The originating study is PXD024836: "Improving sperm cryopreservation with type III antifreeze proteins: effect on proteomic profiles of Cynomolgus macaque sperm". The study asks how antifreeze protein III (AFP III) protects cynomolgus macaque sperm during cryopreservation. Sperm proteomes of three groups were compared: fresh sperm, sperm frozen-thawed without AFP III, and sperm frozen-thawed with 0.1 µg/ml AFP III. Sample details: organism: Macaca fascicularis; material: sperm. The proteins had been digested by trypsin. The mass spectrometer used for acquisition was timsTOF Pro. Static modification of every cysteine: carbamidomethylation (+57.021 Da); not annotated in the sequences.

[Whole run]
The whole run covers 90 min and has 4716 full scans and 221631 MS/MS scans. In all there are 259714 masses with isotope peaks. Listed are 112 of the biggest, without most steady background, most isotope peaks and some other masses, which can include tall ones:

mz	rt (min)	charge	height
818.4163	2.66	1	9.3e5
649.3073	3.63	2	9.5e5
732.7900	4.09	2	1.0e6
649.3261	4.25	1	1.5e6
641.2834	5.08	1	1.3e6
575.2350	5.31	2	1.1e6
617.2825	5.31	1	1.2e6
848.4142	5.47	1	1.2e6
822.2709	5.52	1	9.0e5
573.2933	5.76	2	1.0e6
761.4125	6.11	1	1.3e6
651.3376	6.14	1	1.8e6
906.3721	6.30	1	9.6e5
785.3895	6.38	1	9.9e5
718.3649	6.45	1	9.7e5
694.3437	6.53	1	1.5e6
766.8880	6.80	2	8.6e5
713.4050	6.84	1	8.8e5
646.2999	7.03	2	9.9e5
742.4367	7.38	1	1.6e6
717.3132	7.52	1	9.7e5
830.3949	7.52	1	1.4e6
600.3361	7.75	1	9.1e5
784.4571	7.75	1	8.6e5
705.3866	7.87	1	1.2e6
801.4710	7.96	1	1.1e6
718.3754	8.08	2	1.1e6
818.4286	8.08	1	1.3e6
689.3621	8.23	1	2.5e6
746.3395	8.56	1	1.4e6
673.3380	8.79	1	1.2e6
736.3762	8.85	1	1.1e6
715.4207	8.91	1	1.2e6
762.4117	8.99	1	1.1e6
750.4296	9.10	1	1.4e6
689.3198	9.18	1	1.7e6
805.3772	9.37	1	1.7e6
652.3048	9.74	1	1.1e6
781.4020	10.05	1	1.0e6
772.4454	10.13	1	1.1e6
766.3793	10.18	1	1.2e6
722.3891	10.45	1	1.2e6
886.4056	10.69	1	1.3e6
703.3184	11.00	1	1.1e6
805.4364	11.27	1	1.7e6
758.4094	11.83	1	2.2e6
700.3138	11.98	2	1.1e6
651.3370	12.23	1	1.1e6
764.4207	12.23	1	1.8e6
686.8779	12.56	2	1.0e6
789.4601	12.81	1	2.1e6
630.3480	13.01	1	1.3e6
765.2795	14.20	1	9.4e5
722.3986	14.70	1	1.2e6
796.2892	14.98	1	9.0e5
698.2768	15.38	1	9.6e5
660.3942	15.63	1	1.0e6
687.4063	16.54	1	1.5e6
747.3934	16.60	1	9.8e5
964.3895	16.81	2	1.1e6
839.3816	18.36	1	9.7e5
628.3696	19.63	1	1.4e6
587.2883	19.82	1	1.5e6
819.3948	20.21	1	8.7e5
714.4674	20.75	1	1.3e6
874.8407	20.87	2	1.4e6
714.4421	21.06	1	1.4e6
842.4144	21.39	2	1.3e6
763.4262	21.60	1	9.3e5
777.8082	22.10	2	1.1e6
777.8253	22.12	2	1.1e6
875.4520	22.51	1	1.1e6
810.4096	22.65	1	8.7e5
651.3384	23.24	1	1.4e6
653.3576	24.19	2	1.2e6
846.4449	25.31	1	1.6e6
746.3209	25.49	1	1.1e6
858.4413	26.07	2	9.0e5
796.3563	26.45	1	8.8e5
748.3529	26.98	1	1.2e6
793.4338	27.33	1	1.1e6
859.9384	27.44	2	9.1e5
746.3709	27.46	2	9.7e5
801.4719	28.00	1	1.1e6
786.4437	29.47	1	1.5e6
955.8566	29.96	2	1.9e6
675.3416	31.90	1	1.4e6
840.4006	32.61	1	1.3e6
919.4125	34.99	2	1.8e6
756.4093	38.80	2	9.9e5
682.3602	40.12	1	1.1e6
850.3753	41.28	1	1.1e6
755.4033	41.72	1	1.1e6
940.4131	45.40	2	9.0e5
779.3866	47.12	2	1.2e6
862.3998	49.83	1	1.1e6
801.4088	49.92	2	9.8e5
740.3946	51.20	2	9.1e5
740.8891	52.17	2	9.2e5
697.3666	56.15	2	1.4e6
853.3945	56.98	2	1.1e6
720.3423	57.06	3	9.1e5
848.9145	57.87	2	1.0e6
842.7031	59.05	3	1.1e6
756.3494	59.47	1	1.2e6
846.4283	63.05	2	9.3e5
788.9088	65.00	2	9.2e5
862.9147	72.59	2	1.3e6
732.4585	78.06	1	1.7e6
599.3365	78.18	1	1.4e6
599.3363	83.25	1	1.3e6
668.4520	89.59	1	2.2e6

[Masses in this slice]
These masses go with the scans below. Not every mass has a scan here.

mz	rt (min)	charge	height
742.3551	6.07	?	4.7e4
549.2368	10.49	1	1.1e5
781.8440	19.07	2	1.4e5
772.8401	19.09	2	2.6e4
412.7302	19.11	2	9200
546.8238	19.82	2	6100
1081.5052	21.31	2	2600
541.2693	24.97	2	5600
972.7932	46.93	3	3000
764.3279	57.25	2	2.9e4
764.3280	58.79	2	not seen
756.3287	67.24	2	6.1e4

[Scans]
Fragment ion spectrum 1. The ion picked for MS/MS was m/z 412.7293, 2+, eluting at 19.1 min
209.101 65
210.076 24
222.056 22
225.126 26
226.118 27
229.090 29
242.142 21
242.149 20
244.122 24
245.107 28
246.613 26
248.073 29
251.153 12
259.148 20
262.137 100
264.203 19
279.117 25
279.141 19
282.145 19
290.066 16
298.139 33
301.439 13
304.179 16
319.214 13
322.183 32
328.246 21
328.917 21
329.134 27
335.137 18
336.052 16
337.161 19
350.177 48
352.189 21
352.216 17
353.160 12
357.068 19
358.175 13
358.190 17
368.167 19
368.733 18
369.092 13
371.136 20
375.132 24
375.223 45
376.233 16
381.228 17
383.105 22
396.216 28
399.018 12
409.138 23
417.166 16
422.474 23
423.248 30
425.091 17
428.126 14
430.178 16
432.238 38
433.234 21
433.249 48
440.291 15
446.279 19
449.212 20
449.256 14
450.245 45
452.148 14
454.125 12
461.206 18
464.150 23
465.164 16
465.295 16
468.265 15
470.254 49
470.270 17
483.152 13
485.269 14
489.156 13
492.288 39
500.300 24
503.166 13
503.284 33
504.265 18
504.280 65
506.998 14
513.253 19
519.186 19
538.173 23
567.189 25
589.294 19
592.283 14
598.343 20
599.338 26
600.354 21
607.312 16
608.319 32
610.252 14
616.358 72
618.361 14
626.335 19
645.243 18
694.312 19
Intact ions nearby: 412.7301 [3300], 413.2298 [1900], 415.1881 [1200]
Likeliest peptide: AHLAGLDK, fairly confident, 95%
Peak labels: 262.137 = y2; 616.358 = y6; 209.101 = b2; 450.245 = b5; 375.223 = y3; 432.238 = y4; 503.284 = y5; 322.183 = b3; 245.107 = y2-17; 599.338 = y6-17; 244.122 = y2-18; 598.343 = y6-18; 242.149 = LAG internal; 358.190 = y3-17; 304.179 = b3-18; 485.269 = y5-18

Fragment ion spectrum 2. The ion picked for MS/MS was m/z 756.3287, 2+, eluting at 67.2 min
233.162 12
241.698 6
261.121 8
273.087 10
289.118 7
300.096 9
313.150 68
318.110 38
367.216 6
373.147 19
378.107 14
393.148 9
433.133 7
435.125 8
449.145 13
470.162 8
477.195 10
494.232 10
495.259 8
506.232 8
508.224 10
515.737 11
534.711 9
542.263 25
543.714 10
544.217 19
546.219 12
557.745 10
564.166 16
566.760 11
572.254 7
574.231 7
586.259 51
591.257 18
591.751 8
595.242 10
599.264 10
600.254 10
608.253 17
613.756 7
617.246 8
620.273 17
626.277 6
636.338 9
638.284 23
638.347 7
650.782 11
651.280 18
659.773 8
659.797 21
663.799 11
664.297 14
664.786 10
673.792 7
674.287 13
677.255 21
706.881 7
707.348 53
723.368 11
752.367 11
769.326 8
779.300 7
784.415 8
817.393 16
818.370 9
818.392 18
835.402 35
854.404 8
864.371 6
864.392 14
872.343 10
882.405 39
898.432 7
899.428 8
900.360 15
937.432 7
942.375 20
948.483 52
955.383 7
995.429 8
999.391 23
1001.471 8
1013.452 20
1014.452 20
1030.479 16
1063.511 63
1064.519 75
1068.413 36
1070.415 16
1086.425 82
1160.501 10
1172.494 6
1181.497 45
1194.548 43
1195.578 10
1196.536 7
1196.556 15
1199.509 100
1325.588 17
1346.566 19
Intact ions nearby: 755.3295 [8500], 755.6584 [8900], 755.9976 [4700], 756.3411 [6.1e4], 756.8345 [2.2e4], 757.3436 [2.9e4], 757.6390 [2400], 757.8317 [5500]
Likeliest peptide: GEMMDLQHGSLFF, confident, 99%
Peak labels: 1199.509 = b11; 1086.425 = b10; 1064.519 = y9 isotope; 313.150 = y2; 1063.511 = y9; 707.348 = y6; 948.483 = y8; 1181.497 = b11-18; 1194.548 = y10; 318.110 = b3; 1068.413 = b10-18; 835.402 = y7; 999.391 = b9; 677.255 = b6; 942.375 = b8; 1346.566 = b12; 591.257 = b11-18^2+; 1325.588 = y11; 817.393 = y7-18; 564.166 = b5; 449.145 = b4; 543.714 = b10^2+; 664.786 = b12-18^2+; 600.254 = b11^2+; 494.232 = DLQH internal; 300.096 = b3-18; 534.711 = b10-18^2+; 818.370 = y7-17; 591.751 = b11-17^2+; 495.259 = y4-18; 673.792 = b12^2+

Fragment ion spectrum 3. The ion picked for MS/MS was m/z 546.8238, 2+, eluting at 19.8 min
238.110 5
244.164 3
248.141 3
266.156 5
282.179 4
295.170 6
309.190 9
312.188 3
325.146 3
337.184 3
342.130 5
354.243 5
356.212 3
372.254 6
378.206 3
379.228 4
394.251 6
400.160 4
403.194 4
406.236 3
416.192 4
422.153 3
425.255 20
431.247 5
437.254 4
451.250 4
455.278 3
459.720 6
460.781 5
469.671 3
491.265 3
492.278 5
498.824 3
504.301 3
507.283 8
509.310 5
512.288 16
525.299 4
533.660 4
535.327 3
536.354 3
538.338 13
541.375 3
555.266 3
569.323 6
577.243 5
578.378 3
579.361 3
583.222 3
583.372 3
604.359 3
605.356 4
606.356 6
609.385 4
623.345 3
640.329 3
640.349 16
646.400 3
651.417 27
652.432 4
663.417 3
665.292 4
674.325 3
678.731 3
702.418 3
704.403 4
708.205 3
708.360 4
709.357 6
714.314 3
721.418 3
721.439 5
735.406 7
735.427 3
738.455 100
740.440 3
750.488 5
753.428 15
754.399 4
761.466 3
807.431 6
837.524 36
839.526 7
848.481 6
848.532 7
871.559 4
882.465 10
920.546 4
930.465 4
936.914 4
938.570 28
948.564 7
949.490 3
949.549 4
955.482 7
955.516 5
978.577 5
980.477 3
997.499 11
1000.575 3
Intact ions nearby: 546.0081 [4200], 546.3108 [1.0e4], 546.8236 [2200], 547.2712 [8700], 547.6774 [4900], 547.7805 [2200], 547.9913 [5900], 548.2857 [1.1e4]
Likeliest peptide: GPTVSLLLHR, confident, 99%
Peak labels: 738.455 = y6; 837.524 = y7; 938.570 = y8; 651.417 = y5; 425.255 = y3; 538.338 = y4; 460.781 = y8-18^2+; 721.439 = y6-17; 509.310 = y9-18^2+; 920.546 = y8-18; 337.184 = b4-18

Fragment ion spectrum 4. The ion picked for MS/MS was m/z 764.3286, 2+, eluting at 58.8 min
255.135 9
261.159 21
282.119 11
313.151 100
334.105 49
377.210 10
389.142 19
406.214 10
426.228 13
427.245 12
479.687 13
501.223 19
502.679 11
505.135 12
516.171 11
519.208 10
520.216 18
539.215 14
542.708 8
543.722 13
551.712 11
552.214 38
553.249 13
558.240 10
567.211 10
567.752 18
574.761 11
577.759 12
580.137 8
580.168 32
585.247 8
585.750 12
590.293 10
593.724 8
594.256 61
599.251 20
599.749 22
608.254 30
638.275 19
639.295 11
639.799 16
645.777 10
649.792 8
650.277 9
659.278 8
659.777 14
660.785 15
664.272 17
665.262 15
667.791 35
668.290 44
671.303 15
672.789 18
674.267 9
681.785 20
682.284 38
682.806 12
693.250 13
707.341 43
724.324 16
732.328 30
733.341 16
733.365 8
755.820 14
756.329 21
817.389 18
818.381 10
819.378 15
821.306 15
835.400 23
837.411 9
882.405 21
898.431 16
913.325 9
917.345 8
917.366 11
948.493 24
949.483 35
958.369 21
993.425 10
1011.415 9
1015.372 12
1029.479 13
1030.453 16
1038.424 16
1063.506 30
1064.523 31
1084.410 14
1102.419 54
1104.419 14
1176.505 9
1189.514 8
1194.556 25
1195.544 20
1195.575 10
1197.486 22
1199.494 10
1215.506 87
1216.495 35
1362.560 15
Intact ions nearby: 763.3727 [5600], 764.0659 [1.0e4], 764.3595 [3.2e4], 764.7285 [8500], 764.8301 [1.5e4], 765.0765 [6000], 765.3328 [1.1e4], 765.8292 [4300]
Against scan 2, this peptide measures about 16.00 Da heavier. Shared peaks include scan 2's y2, y6, y7, y8, y9 and y10. Shifted by that mass: that scan's b3 to 334.105, b5 to 580.168, b6 to 693.250, b8 to 958.369, b9 to 1015.372.
Likeliest peptide: GEM[Oxidation]MDLQHGSLFF, confident, 98%
Peak labels: 313.151 = y2; 1215.506 = b11; 1102.419 = b10; 334.105 = b3; 707.341 = y6; 580.168 = b5; 608.254 = b11^2+; 732.328 = precursor-64^2+; 1063.506 = y9; 1194.556 = y10; 948.493 = y8; 835.400 = y7; 599.749 = b11-17^2+; 1197.486 = b11-18; 261.159 = LF internal; 958.369 = b8; 756.329 = precursor-17^2+ isotope; 599.251 = b11-18^2+; 681.785 = b12^2+; 672.789 = b12-18^2+; 817.389 = y7-18; 639.799 = y11-64^2+ isotope; 1038.424 = b10-64; 1362.560 = b12; 671.303 = y11^2+; 821.306 = b7; 755.820 = precursor-17^2+; 1084.410 = b10-18; 426.228 = y3; 479.687 = b8^2+; 693.250 = b6; 1015.372 = b9; 639.295 = y11-64^2+; 551.712 = b10^2+; 282.119 = HGS internal; 516.171 = b5-64; 818.381 = y7-17; 542.708 = b10-18^2+

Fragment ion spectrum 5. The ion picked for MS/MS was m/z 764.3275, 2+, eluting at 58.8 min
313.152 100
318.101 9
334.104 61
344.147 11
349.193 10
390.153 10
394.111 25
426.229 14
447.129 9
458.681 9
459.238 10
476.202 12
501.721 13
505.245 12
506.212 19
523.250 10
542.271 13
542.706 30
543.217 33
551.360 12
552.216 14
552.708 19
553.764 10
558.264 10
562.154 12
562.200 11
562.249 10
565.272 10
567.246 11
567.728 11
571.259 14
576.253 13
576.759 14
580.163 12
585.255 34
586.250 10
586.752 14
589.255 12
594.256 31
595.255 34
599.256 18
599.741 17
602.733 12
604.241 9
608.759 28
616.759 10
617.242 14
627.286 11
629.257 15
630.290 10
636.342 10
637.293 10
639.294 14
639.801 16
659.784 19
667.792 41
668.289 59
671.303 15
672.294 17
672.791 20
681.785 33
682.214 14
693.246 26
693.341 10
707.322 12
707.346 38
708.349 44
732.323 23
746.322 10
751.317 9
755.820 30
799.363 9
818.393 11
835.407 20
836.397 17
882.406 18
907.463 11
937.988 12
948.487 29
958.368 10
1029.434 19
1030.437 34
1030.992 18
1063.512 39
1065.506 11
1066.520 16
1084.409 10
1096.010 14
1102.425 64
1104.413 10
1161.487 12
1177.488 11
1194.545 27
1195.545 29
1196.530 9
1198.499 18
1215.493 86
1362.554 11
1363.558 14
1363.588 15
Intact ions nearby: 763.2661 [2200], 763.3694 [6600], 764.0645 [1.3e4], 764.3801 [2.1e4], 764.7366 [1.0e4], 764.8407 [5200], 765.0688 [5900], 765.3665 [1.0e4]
The same precursor as scan 4 and at about the same time. Shared peaks include that scan's y2, y3, y6, y7, y8, y9, y10 and y11^2+.
Likeliest peptide: GEM[Oxidation]MDLQHGSLFF, confident, 99%
Peak labels: 313.152 = y2; 1215.493 = b11; 1102.425 = b10; 334.104 = b3; 1063.512 = y9; 707.346 = y6; 681.785 = b12^2+; 755.820 = precursor-17^2+; 542.706 = b10-18^2+; 948.487 = y8; 1195.545 = y10 isotope; 1194.545 = y10; 693.246 = b6; 732.323 = precursor-64^2+; 672.791 = b12-18^2+; 835.407 = y7; 599.256 = b11-18^2+; 1198.499 = b11-17; 599.741 = b11-17^2+; 639.801 = y11-64^2+ isotope; 671.303 = y11^2+; 629.257 = b6-64; 1363.558 = b12 isotope; 426.229 = y3; 639.294 = y11-64^2+; 580.163 = b5; 562.154 = b5-18; 589.255 = y10-17^2+; 818.393 = y7-17; 1362.554 = b12; 958.368 = b8; 1084.409 = b10-18; 523.250 = y9-18^2+; 447.129 = b4-18

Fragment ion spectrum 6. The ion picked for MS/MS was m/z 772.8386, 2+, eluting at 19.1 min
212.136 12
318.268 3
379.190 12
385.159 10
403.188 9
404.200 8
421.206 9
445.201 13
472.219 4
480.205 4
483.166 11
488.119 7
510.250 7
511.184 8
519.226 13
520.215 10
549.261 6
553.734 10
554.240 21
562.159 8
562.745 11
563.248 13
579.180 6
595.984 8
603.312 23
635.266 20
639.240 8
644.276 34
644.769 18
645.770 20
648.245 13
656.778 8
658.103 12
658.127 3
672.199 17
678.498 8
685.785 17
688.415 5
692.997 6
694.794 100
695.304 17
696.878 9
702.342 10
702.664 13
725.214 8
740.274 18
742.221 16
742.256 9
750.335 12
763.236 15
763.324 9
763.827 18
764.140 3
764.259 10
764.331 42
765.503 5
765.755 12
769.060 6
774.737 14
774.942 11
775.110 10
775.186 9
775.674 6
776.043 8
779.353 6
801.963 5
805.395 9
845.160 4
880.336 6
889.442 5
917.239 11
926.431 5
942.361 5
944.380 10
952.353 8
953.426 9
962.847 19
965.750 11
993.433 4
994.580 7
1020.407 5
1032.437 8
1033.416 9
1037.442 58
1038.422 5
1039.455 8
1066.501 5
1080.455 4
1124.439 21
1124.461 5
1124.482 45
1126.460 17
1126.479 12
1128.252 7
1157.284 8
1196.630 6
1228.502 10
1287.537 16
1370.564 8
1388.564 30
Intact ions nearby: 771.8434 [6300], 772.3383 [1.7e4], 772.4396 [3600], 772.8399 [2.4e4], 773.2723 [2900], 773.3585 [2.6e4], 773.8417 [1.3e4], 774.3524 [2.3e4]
Likeliest peptide: GVTYSLT[Dehydrated]TTCCSGR, tentative, 40% / GVTYSLTT[Dehydrated]TCCSGR, tentative, 40% / GVTYS[Dehydrated]LTTTCCSGR, doubtful, 10%
The fragments leave the site open.
Peak labels for the first candidate: 694.794 = y12^2+; 1037.442 = y9; 1124.482 = y10; 764.331 = precursor-17^2+; 644.276 = y11^2+; 1388.564 = y12; 603.312 = b6-18; 554.240 = y10-17^2+; 635.266 = y11-18^2+; 740.274 = y6; 763.827 = precursor-18^2+; 685.785 = y12-18^2+; 1287.537 = y11; 563.248 = y10^2+ isotope; 519.226 = y9^2+; 562.745 = y10^2+; 553.734 = y10-18^2+; 805.395 = b8; 421.206 = b4; 403.188 = b4-18; 639.240 = y5; 1370.564 = b13; 1066.501 = b10; 1020.407 = y9-17

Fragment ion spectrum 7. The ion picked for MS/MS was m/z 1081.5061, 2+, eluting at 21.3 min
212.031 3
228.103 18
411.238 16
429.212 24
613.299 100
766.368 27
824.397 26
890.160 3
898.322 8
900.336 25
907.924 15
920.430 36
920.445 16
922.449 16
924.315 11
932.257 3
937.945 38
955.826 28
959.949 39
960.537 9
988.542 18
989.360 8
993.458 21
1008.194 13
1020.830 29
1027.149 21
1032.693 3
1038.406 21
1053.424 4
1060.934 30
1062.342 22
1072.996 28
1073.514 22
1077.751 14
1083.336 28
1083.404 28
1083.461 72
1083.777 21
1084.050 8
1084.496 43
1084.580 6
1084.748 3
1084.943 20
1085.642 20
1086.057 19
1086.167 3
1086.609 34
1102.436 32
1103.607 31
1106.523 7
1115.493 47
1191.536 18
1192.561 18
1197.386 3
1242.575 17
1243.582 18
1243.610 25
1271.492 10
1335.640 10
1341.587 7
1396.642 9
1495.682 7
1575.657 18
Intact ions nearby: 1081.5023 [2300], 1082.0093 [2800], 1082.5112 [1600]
Likeliest peptide: RAPNSSPNFSPSPGPGPSPSPQ, tentative, 60%
Peak labels: 613.299 = b6; 959.949 = b20^2+; 1072.996 = precursor-17^2+; 766.368 = y8; 824.397 = b8; 1243.582 = b12 isotope; 1191.536 = y13; 1242.575 = b12; 920.445 = y10; 907.924 = b19-17^2+; 1396.642 = b14

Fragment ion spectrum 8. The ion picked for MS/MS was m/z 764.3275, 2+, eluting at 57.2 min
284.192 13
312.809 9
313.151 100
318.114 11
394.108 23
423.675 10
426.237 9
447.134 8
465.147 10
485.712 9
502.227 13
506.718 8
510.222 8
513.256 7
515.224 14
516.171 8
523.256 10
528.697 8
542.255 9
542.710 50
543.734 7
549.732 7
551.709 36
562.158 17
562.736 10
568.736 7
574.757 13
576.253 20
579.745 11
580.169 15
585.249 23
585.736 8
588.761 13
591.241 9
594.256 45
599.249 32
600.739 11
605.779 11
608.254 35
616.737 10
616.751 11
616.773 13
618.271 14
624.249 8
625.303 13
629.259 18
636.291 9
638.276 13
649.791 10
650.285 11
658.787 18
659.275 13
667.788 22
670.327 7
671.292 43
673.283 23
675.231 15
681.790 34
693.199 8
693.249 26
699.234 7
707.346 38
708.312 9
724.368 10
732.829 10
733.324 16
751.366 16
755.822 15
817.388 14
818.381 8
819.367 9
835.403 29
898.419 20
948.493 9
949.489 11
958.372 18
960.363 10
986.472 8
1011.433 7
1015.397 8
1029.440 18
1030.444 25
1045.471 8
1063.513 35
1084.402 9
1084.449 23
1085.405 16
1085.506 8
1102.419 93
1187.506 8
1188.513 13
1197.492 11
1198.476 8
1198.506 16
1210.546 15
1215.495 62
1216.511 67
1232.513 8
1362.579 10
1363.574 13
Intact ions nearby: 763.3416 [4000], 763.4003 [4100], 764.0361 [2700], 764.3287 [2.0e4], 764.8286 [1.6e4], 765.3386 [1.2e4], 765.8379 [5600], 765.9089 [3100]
Same precursor as scan 5, but 2 min earlier. A modification may sit on another residue here, which would move the fragments between the two sites. Recurring here: that scan's b12^2+, y2, y3, y6, y7, y8, y9 and y11^2+.
Likeliest peptide: GEMM[Oxidation]DLQHGSLFF, confident, 99%
Peak labels: 313.151 = y2; 1102.419 = b10; 1215.495 = b11; 542.710 = b10-18^2+; 671.292 = y11^2+; 707.346 = y6; 551.709 = b10^2+; 608.254 = b11^2+; 1063.513 = y9; 681.790 = b12^2+; 599.249 = b11-18^2+; 835.403 = y7; 693.249 = b6; 394.108 = MM[Oxidation]D internal; 673.283 = b12-17^2+; 629.259 = b6-64; 958.372 = b8; 562.158 = b5-18; 1085.405 = b10-17; 1210.546 = y10; 755.822 = precursor-17^2+; 580.169 = b5; 675.231 = b6-18; 817.388 = y7-18; 1363.574 = b12 isotope; 318.114 = b3; 1197.492 = b11-18; 605.779 = y10^2+; 465.147 = b4; 1362.579 = b12; 523.256 = y9-18^2+; 426.237 = y3; 1084.402 = b10-18; 948.493 = y8; 1015.397 = b9; 818.381 = y7-17; 1187.506 = a11; 1198.476 = b11-17; 516.171 = b5-64; 447.134 = b4-18

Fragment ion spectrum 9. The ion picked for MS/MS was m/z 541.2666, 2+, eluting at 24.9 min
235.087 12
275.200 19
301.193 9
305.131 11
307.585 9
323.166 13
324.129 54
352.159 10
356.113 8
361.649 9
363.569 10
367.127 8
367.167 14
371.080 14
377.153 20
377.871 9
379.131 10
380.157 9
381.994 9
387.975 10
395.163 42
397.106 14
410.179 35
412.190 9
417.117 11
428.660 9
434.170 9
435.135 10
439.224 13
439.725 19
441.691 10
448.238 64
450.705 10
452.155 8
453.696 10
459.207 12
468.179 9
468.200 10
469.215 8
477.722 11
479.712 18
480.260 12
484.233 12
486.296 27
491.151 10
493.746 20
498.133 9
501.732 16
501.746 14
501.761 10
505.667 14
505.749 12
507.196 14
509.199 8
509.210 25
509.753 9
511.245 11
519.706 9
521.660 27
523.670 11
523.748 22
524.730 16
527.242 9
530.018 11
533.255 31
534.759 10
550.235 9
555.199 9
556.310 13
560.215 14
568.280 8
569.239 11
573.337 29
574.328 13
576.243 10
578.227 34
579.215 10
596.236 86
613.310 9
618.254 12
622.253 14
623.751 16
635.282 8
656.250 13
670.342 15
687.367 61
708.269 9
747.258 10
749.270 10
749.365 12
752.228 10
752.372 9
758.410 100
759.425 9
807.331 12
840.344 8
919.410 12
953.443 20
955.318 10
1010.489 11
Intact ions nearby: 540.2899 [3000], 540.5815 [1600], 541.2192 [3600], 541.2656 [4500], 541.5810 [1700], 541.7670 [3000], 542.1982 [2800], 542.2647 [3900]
Likeliest peptide: ADHANSPNKK, confident, 99%
Peak labels: 758.410 = y7; 596.236 = b6; 448.238 = y8^2+; 687.367 = y6; 324.129 = b3; 395.163 = b4; 578.227 = b6-18; 573.337 = y5; 486.296 = y4; 509.210 = b5; 377.153 = b4-18; 275.200 = y2; 439.725 = y8-17^2+; 670.342 = y6-17; 367.167 = a4; 439.224 = y8-18^2+; 556.310 = y5-17; 459.207 = b9-18^2+; 505.749 = y9^2+; 807.331 = b8; 1010.489 = y9; 579.215 = b6-17

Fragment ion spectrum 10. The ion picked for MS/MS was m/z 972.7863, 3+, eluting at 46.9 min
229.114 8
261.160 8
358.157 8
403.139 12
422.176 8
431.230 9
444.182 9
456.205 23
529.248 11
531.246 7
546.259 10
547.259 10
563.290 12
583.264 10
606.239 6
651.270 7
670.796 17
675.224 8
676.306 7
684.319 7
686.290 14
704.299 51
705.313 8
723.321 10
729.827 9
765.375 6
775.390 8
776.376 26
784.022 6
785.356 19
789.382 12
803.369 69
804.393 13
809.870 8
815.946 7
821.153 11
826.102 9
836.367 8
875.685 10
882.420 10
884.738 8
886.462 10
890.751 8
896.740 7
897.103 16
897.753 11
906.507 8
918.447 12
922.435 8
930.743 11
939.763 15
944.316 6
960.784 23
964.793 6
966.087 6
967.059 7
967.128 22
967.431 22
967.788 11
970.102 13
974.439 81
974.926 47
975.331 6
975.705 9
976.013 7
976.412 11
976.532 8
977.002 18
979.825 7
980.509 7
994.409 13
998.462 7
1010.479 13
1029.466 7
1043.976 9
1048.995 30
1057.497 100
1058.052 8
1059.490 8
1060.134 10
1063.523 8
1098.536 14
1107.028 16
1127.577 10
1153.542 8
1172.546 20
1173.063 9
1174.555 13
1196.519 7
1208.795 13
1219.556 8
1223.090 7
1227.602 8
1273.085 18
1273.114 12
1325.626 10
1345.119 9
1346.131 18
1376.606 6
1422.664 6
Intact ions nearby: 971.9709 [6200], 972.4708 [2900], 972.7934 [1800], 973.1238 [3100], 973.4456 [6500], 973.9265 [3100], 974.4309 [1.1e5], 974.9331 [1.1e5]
Likeliest peptide: VEGSTTEVPEGLQLHTVGCGTAFDFHK, fairly confident, 90%
Peak labels: 1057.497 = y19^2+; 803.369 = b8; 704.299 = b7; 1048.995 = y19-17^2+; 456.205 = b5-18; 785.356 = b8-18; 1107.028 = y20^2+; 939.763 = y26^3+; 686.290 = b7-18; 789.382 = b15^2+; 546.259 = y4; 882.420 = b9-18; 729.827 = y13-18^2+; 431.230 = y3; 229.114 = b2; 922.435 = y8; 676.306 = y5-17; 1029.466 = b10; 1376.606 = b26-18^2+

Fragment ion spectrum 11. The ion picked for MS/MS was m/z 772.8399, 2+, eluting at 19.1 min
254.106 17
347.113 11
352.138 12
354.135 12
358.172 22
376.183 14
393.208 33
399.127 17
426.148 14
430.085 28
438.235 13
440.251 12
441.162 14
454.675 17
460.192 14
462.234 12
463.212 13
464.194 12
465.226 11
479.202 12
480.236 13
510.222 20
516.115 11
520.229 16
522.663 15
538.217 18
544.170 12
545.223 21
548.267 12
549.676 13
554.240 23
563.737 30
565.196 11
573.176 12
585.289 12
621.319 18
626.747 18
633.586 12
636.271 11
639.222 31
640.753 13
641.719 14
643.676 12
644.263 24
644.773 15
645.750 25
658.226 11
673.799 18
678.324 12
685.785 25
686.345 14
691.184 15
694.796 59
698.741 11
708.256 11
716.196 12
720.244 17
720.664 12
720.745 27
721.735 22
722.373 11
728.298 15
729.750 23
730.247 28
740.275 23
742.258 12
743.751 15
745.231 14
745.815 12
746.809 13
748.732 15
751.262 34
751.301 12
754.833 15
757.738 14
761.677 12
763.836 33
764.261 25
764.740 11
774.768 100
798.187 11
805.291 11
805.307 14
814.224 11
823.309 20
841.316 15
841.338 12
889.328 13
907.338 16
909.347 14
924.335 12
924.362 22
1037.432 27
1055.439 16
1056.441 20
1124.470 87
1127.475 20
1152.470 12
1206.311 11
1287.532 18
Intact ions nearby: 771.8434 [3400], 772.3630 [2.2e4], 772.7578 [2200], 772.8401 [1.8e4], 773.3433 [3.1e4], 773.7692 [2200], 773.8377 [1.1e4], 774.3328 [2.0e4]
Likeliest peptide: GVTYSLT[Dehydrated]TTCCSGR, tentative, 45% / GVTYSLTT[Dehydrated]TCCSGR, tentative, 45%
The fragments leave the site open.
Peak labels for the first candidate: 1124.470 = y10; 694.796 = y12^2+; 763.836 = precursor-18^2+; 639.222 = y5; 1037.432 = y9; 685.785 = y12-18^2+; 644.263 = y11^2+; 554.240 = y10-17^2+; 740.275 = y6; 924.362 = y8; 510.222 = y9-18^2+; 823.309 = y7-18; 1287.532 = y11; 621.319 = b6; 907.338 = y8-17; 686.345 = b7-18; 479.202 = y4; 841.338 = y7

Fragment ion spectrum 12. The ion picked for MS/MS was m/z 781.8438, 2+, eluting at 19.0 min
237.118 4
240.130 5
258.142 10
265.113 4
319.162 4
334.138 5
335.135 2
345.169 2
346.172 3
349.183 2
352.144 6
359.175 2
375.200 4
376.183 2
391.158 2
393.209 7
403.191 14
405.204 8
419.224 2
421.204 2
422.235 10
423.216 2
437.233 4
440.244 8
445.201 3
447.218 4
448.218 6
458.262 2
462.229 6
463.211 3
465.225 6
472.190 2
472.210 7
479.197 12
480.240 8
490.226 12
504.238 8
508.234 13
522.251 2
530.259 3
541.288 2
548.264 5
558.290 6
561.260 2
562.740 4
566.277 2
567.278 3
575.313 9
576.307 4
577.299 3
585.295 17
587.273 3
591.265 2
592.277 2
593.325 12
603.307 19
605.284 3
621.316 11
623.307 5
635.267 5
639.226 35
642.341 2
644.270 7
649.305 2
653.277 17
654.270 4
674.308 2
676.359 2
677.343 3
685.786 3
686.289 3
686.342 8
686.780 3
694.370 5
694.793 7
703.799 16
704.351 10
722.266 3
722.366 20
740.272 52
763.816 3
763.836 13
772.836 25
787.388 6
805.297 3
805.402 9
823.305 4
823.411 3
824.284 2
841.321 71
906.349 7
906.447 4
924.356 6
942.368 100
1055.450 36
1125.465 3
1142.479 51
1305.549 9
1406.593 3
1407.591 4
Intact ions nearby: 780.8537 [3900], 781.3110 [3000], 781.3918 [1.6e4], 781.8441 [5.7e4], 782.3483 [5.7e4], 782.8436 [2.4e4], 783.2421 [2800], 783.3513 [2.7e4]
Likeliest peptide: GVTYSLTTTCCSGR, confident, 99%
Peak labels: 942.368 = y8; 841.321 = y7; 740.272 = y6; 1142.479 = y10; 1055.450 = y9; 639.226 = y5; 772.836 = precursor-18^2+; 722.366 = b7; 603.307 = b6-18; 653.277 = y11^2+; 703.799 = y12^2+; 403.191 = b4-18; 508.234 = b5; 479.197 = y4; 490.226 = b5-18; 593.325 = a6; 621.316 = b6; 258.142 = b3; 704.351 = b7-18; 805.402 = b8-18; 1305.549 = y11; 480.240 = a5; 694.793 = y12-18^2+; 393.209 = a4; 644.270 = y11-18^2+; 924.356 = y8-18; 352.144 = TYS internal; 240.130 = b3-18; 694.370 = a7; 334.138 = TYS-18 internal; 906.447 = b9-18; 265.113 = TY internal; 562.740 = y10-18^2+; 823.305 = y7-18; 1407.591 = y12 isotope; 1125.465 = y10-17; 823.411 = b8; 1406.593 = y12; 722.266 = y6-18; 421.204 = b4

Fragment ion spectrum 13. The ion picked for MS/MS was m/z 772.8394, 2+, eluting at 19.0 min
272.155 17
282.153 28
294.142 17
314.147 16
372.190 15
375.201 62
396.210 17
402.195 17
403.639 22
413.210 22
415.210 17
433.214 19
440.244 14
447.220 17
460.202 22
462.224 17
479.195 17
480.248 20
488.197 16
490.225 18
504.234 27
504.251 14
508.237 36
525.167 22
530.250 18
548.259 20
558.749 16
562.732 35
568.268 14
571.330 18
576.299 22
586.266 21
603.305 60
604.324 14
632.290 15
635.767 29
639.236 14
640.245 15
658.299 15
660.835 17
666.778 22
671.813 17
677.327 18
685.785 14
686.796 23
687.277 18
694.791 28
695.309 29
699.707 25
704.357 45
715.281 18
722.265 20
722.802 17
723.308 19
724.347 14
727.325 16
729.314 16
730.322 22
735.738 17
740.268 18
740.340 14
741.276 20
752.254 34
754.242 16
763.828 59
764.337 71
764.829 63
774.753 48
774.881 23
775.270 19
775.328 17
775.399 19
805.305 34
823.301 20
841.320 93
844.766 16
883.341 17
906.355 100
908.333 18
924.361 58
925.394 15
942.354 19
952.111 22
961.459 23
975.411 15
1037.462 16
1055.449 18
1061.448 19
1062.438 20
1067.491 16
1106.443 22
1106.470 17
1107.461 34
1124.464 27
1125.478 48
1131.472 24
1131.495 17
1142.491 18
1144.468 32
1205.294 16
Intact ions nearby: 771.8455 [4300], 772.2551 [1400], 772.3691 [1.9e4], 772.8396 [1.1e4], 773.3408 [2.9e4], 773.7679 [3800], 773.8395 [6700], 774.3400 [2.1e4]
Against scan 12, the neutral mass is about 18.01 Da lighter. Recurring here: scan 12's b5, y4, y5, y6 and y7. Moved by the same mass, divided by the ion's charge: that scan's b7 to 704.357, y8 to 924.361, y9 to 1037.462, y10 to 1124.464, y12^2+ to 694.791.
Likeliest peptide: GVTYSLT[Dehydrated]TTCCSGR, tentative, 55% / GVTYS[Dehydrated]LTTTCCSGR, doubtful, 15% / GVT[Dehydrated]YSLTTTCCSGR, doubtful, 10%
The fragments leave the site open.
Peak labels for the first candidate: 906.355 = y8-18; 841.320 = y7; 764.337 = precursor-17^2+; 603.305 = b6-18; 763.828 = precursor-18^2+; 924.361 = y8; 704.357 = b7; 508.237 = b5; 562.732 = y10^2+; 1107.461 = y10-17; 635.767 = y11-17^2+; 694.791 = y12^2+; 1124.464 = y10; 823.301 = y7-18; 722.265 = y6-18; 490.225 = b5-18; 740.268 = y6; 447.220 = YSLT[Dehydrated] internal; 1106.470 = y10-18; 479.195 = y4; 1037.462 = y9; 639.236 = y5; 685.785 = y12-18^2+

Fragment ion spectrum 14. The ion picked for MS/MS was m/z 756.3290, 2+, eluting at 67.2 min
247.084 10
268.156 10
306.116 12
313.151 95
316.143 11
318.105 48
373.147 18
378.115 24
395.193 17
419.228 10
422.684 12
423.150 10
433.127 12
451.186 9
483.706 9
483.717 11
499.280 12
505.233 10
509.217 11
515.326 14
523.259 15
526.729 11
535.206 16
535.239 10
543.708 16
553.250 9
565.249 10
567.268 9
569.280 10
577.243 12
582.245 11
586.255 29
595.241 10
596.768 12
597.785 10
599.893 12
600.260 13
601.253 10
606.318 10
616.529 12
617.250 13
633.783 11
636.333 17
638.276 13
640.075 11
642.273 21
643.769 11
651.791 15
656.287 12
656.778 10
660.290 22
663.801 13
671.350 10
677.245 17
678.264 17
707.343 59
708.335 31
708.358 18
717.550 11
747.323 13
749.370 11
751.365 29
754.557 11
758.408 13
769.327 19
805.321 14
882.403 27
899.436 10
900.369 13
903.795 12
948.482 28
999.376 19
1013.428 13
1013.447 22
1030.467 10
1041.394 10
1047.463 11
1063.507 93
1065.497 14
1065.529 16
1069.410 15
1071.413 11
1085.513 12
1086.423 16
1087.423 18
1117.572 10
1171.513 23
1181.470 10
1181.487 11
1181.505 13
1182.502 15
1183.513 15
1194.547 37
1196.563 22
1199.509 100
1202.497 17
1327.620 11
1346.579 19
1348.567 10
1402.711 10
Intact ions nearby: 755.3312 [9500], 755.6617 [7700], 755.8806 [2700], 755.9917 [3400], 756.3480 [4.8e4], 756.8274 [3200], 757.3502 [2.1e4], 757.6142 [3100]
Same precursor as scan 2 and at about the same time. Shared peaks include that scan's b11, b11^2+, b12, y2, y6, y8, y9 and y10.
Likeliest peptide: GEMMDLQHGSLFF, confident, 99%
Peak labels: 1199.509 = b11; 313.151 = y2; 1063.507 = y9; 707.343 = y6; 318.105 = b3; 1194.547 = y10; 948.482 = y8; 1171.513 = a11; 1346.579 = b12; 999.376 = b9; 1087.423 = b10 isotope; 677.245 = b6; 535.206 = b10-17^2+; 1086.423 = b10; 543.708 = b10^2+; 1069.410 = b10-17; 1183.513 = b11-18 2nd isotope; 523.259 = y9-18^2+; 1182.502 = b11-18 isotope; 805.321 = b7; 1181.505 = b11-18; 600.260 = b11^2+; 747.323 = precursor-18^2+; 597.785 = y10^2+

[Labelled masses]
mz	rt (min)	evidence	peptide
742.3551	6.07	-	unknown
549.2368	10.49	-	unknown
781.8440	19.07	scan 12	GVTYSLTTTCCSGR
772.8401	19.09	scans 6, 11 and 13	GVTYSLT[Dehydrated]TTCCSGR (uncertain)
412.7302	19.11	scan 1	AHLAGLDK
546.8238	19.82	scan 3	GPTVSLLLHR
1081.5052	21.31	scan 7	RAPNSSPNFSPSPGPGPSPSPQ (uncertain)
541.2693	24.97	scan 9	ADHANSPNKK
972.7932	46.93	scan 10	VEGSTTEVPEGLQLHTVGCGTAFDFHK
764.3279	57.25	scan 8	GEMM[Oxidation]DLQHGSLFF
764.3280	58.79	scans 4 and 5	GEM[Oxidation]MDLQHGSLFF
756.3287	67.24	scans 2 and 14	GEMMDLQHGSLFF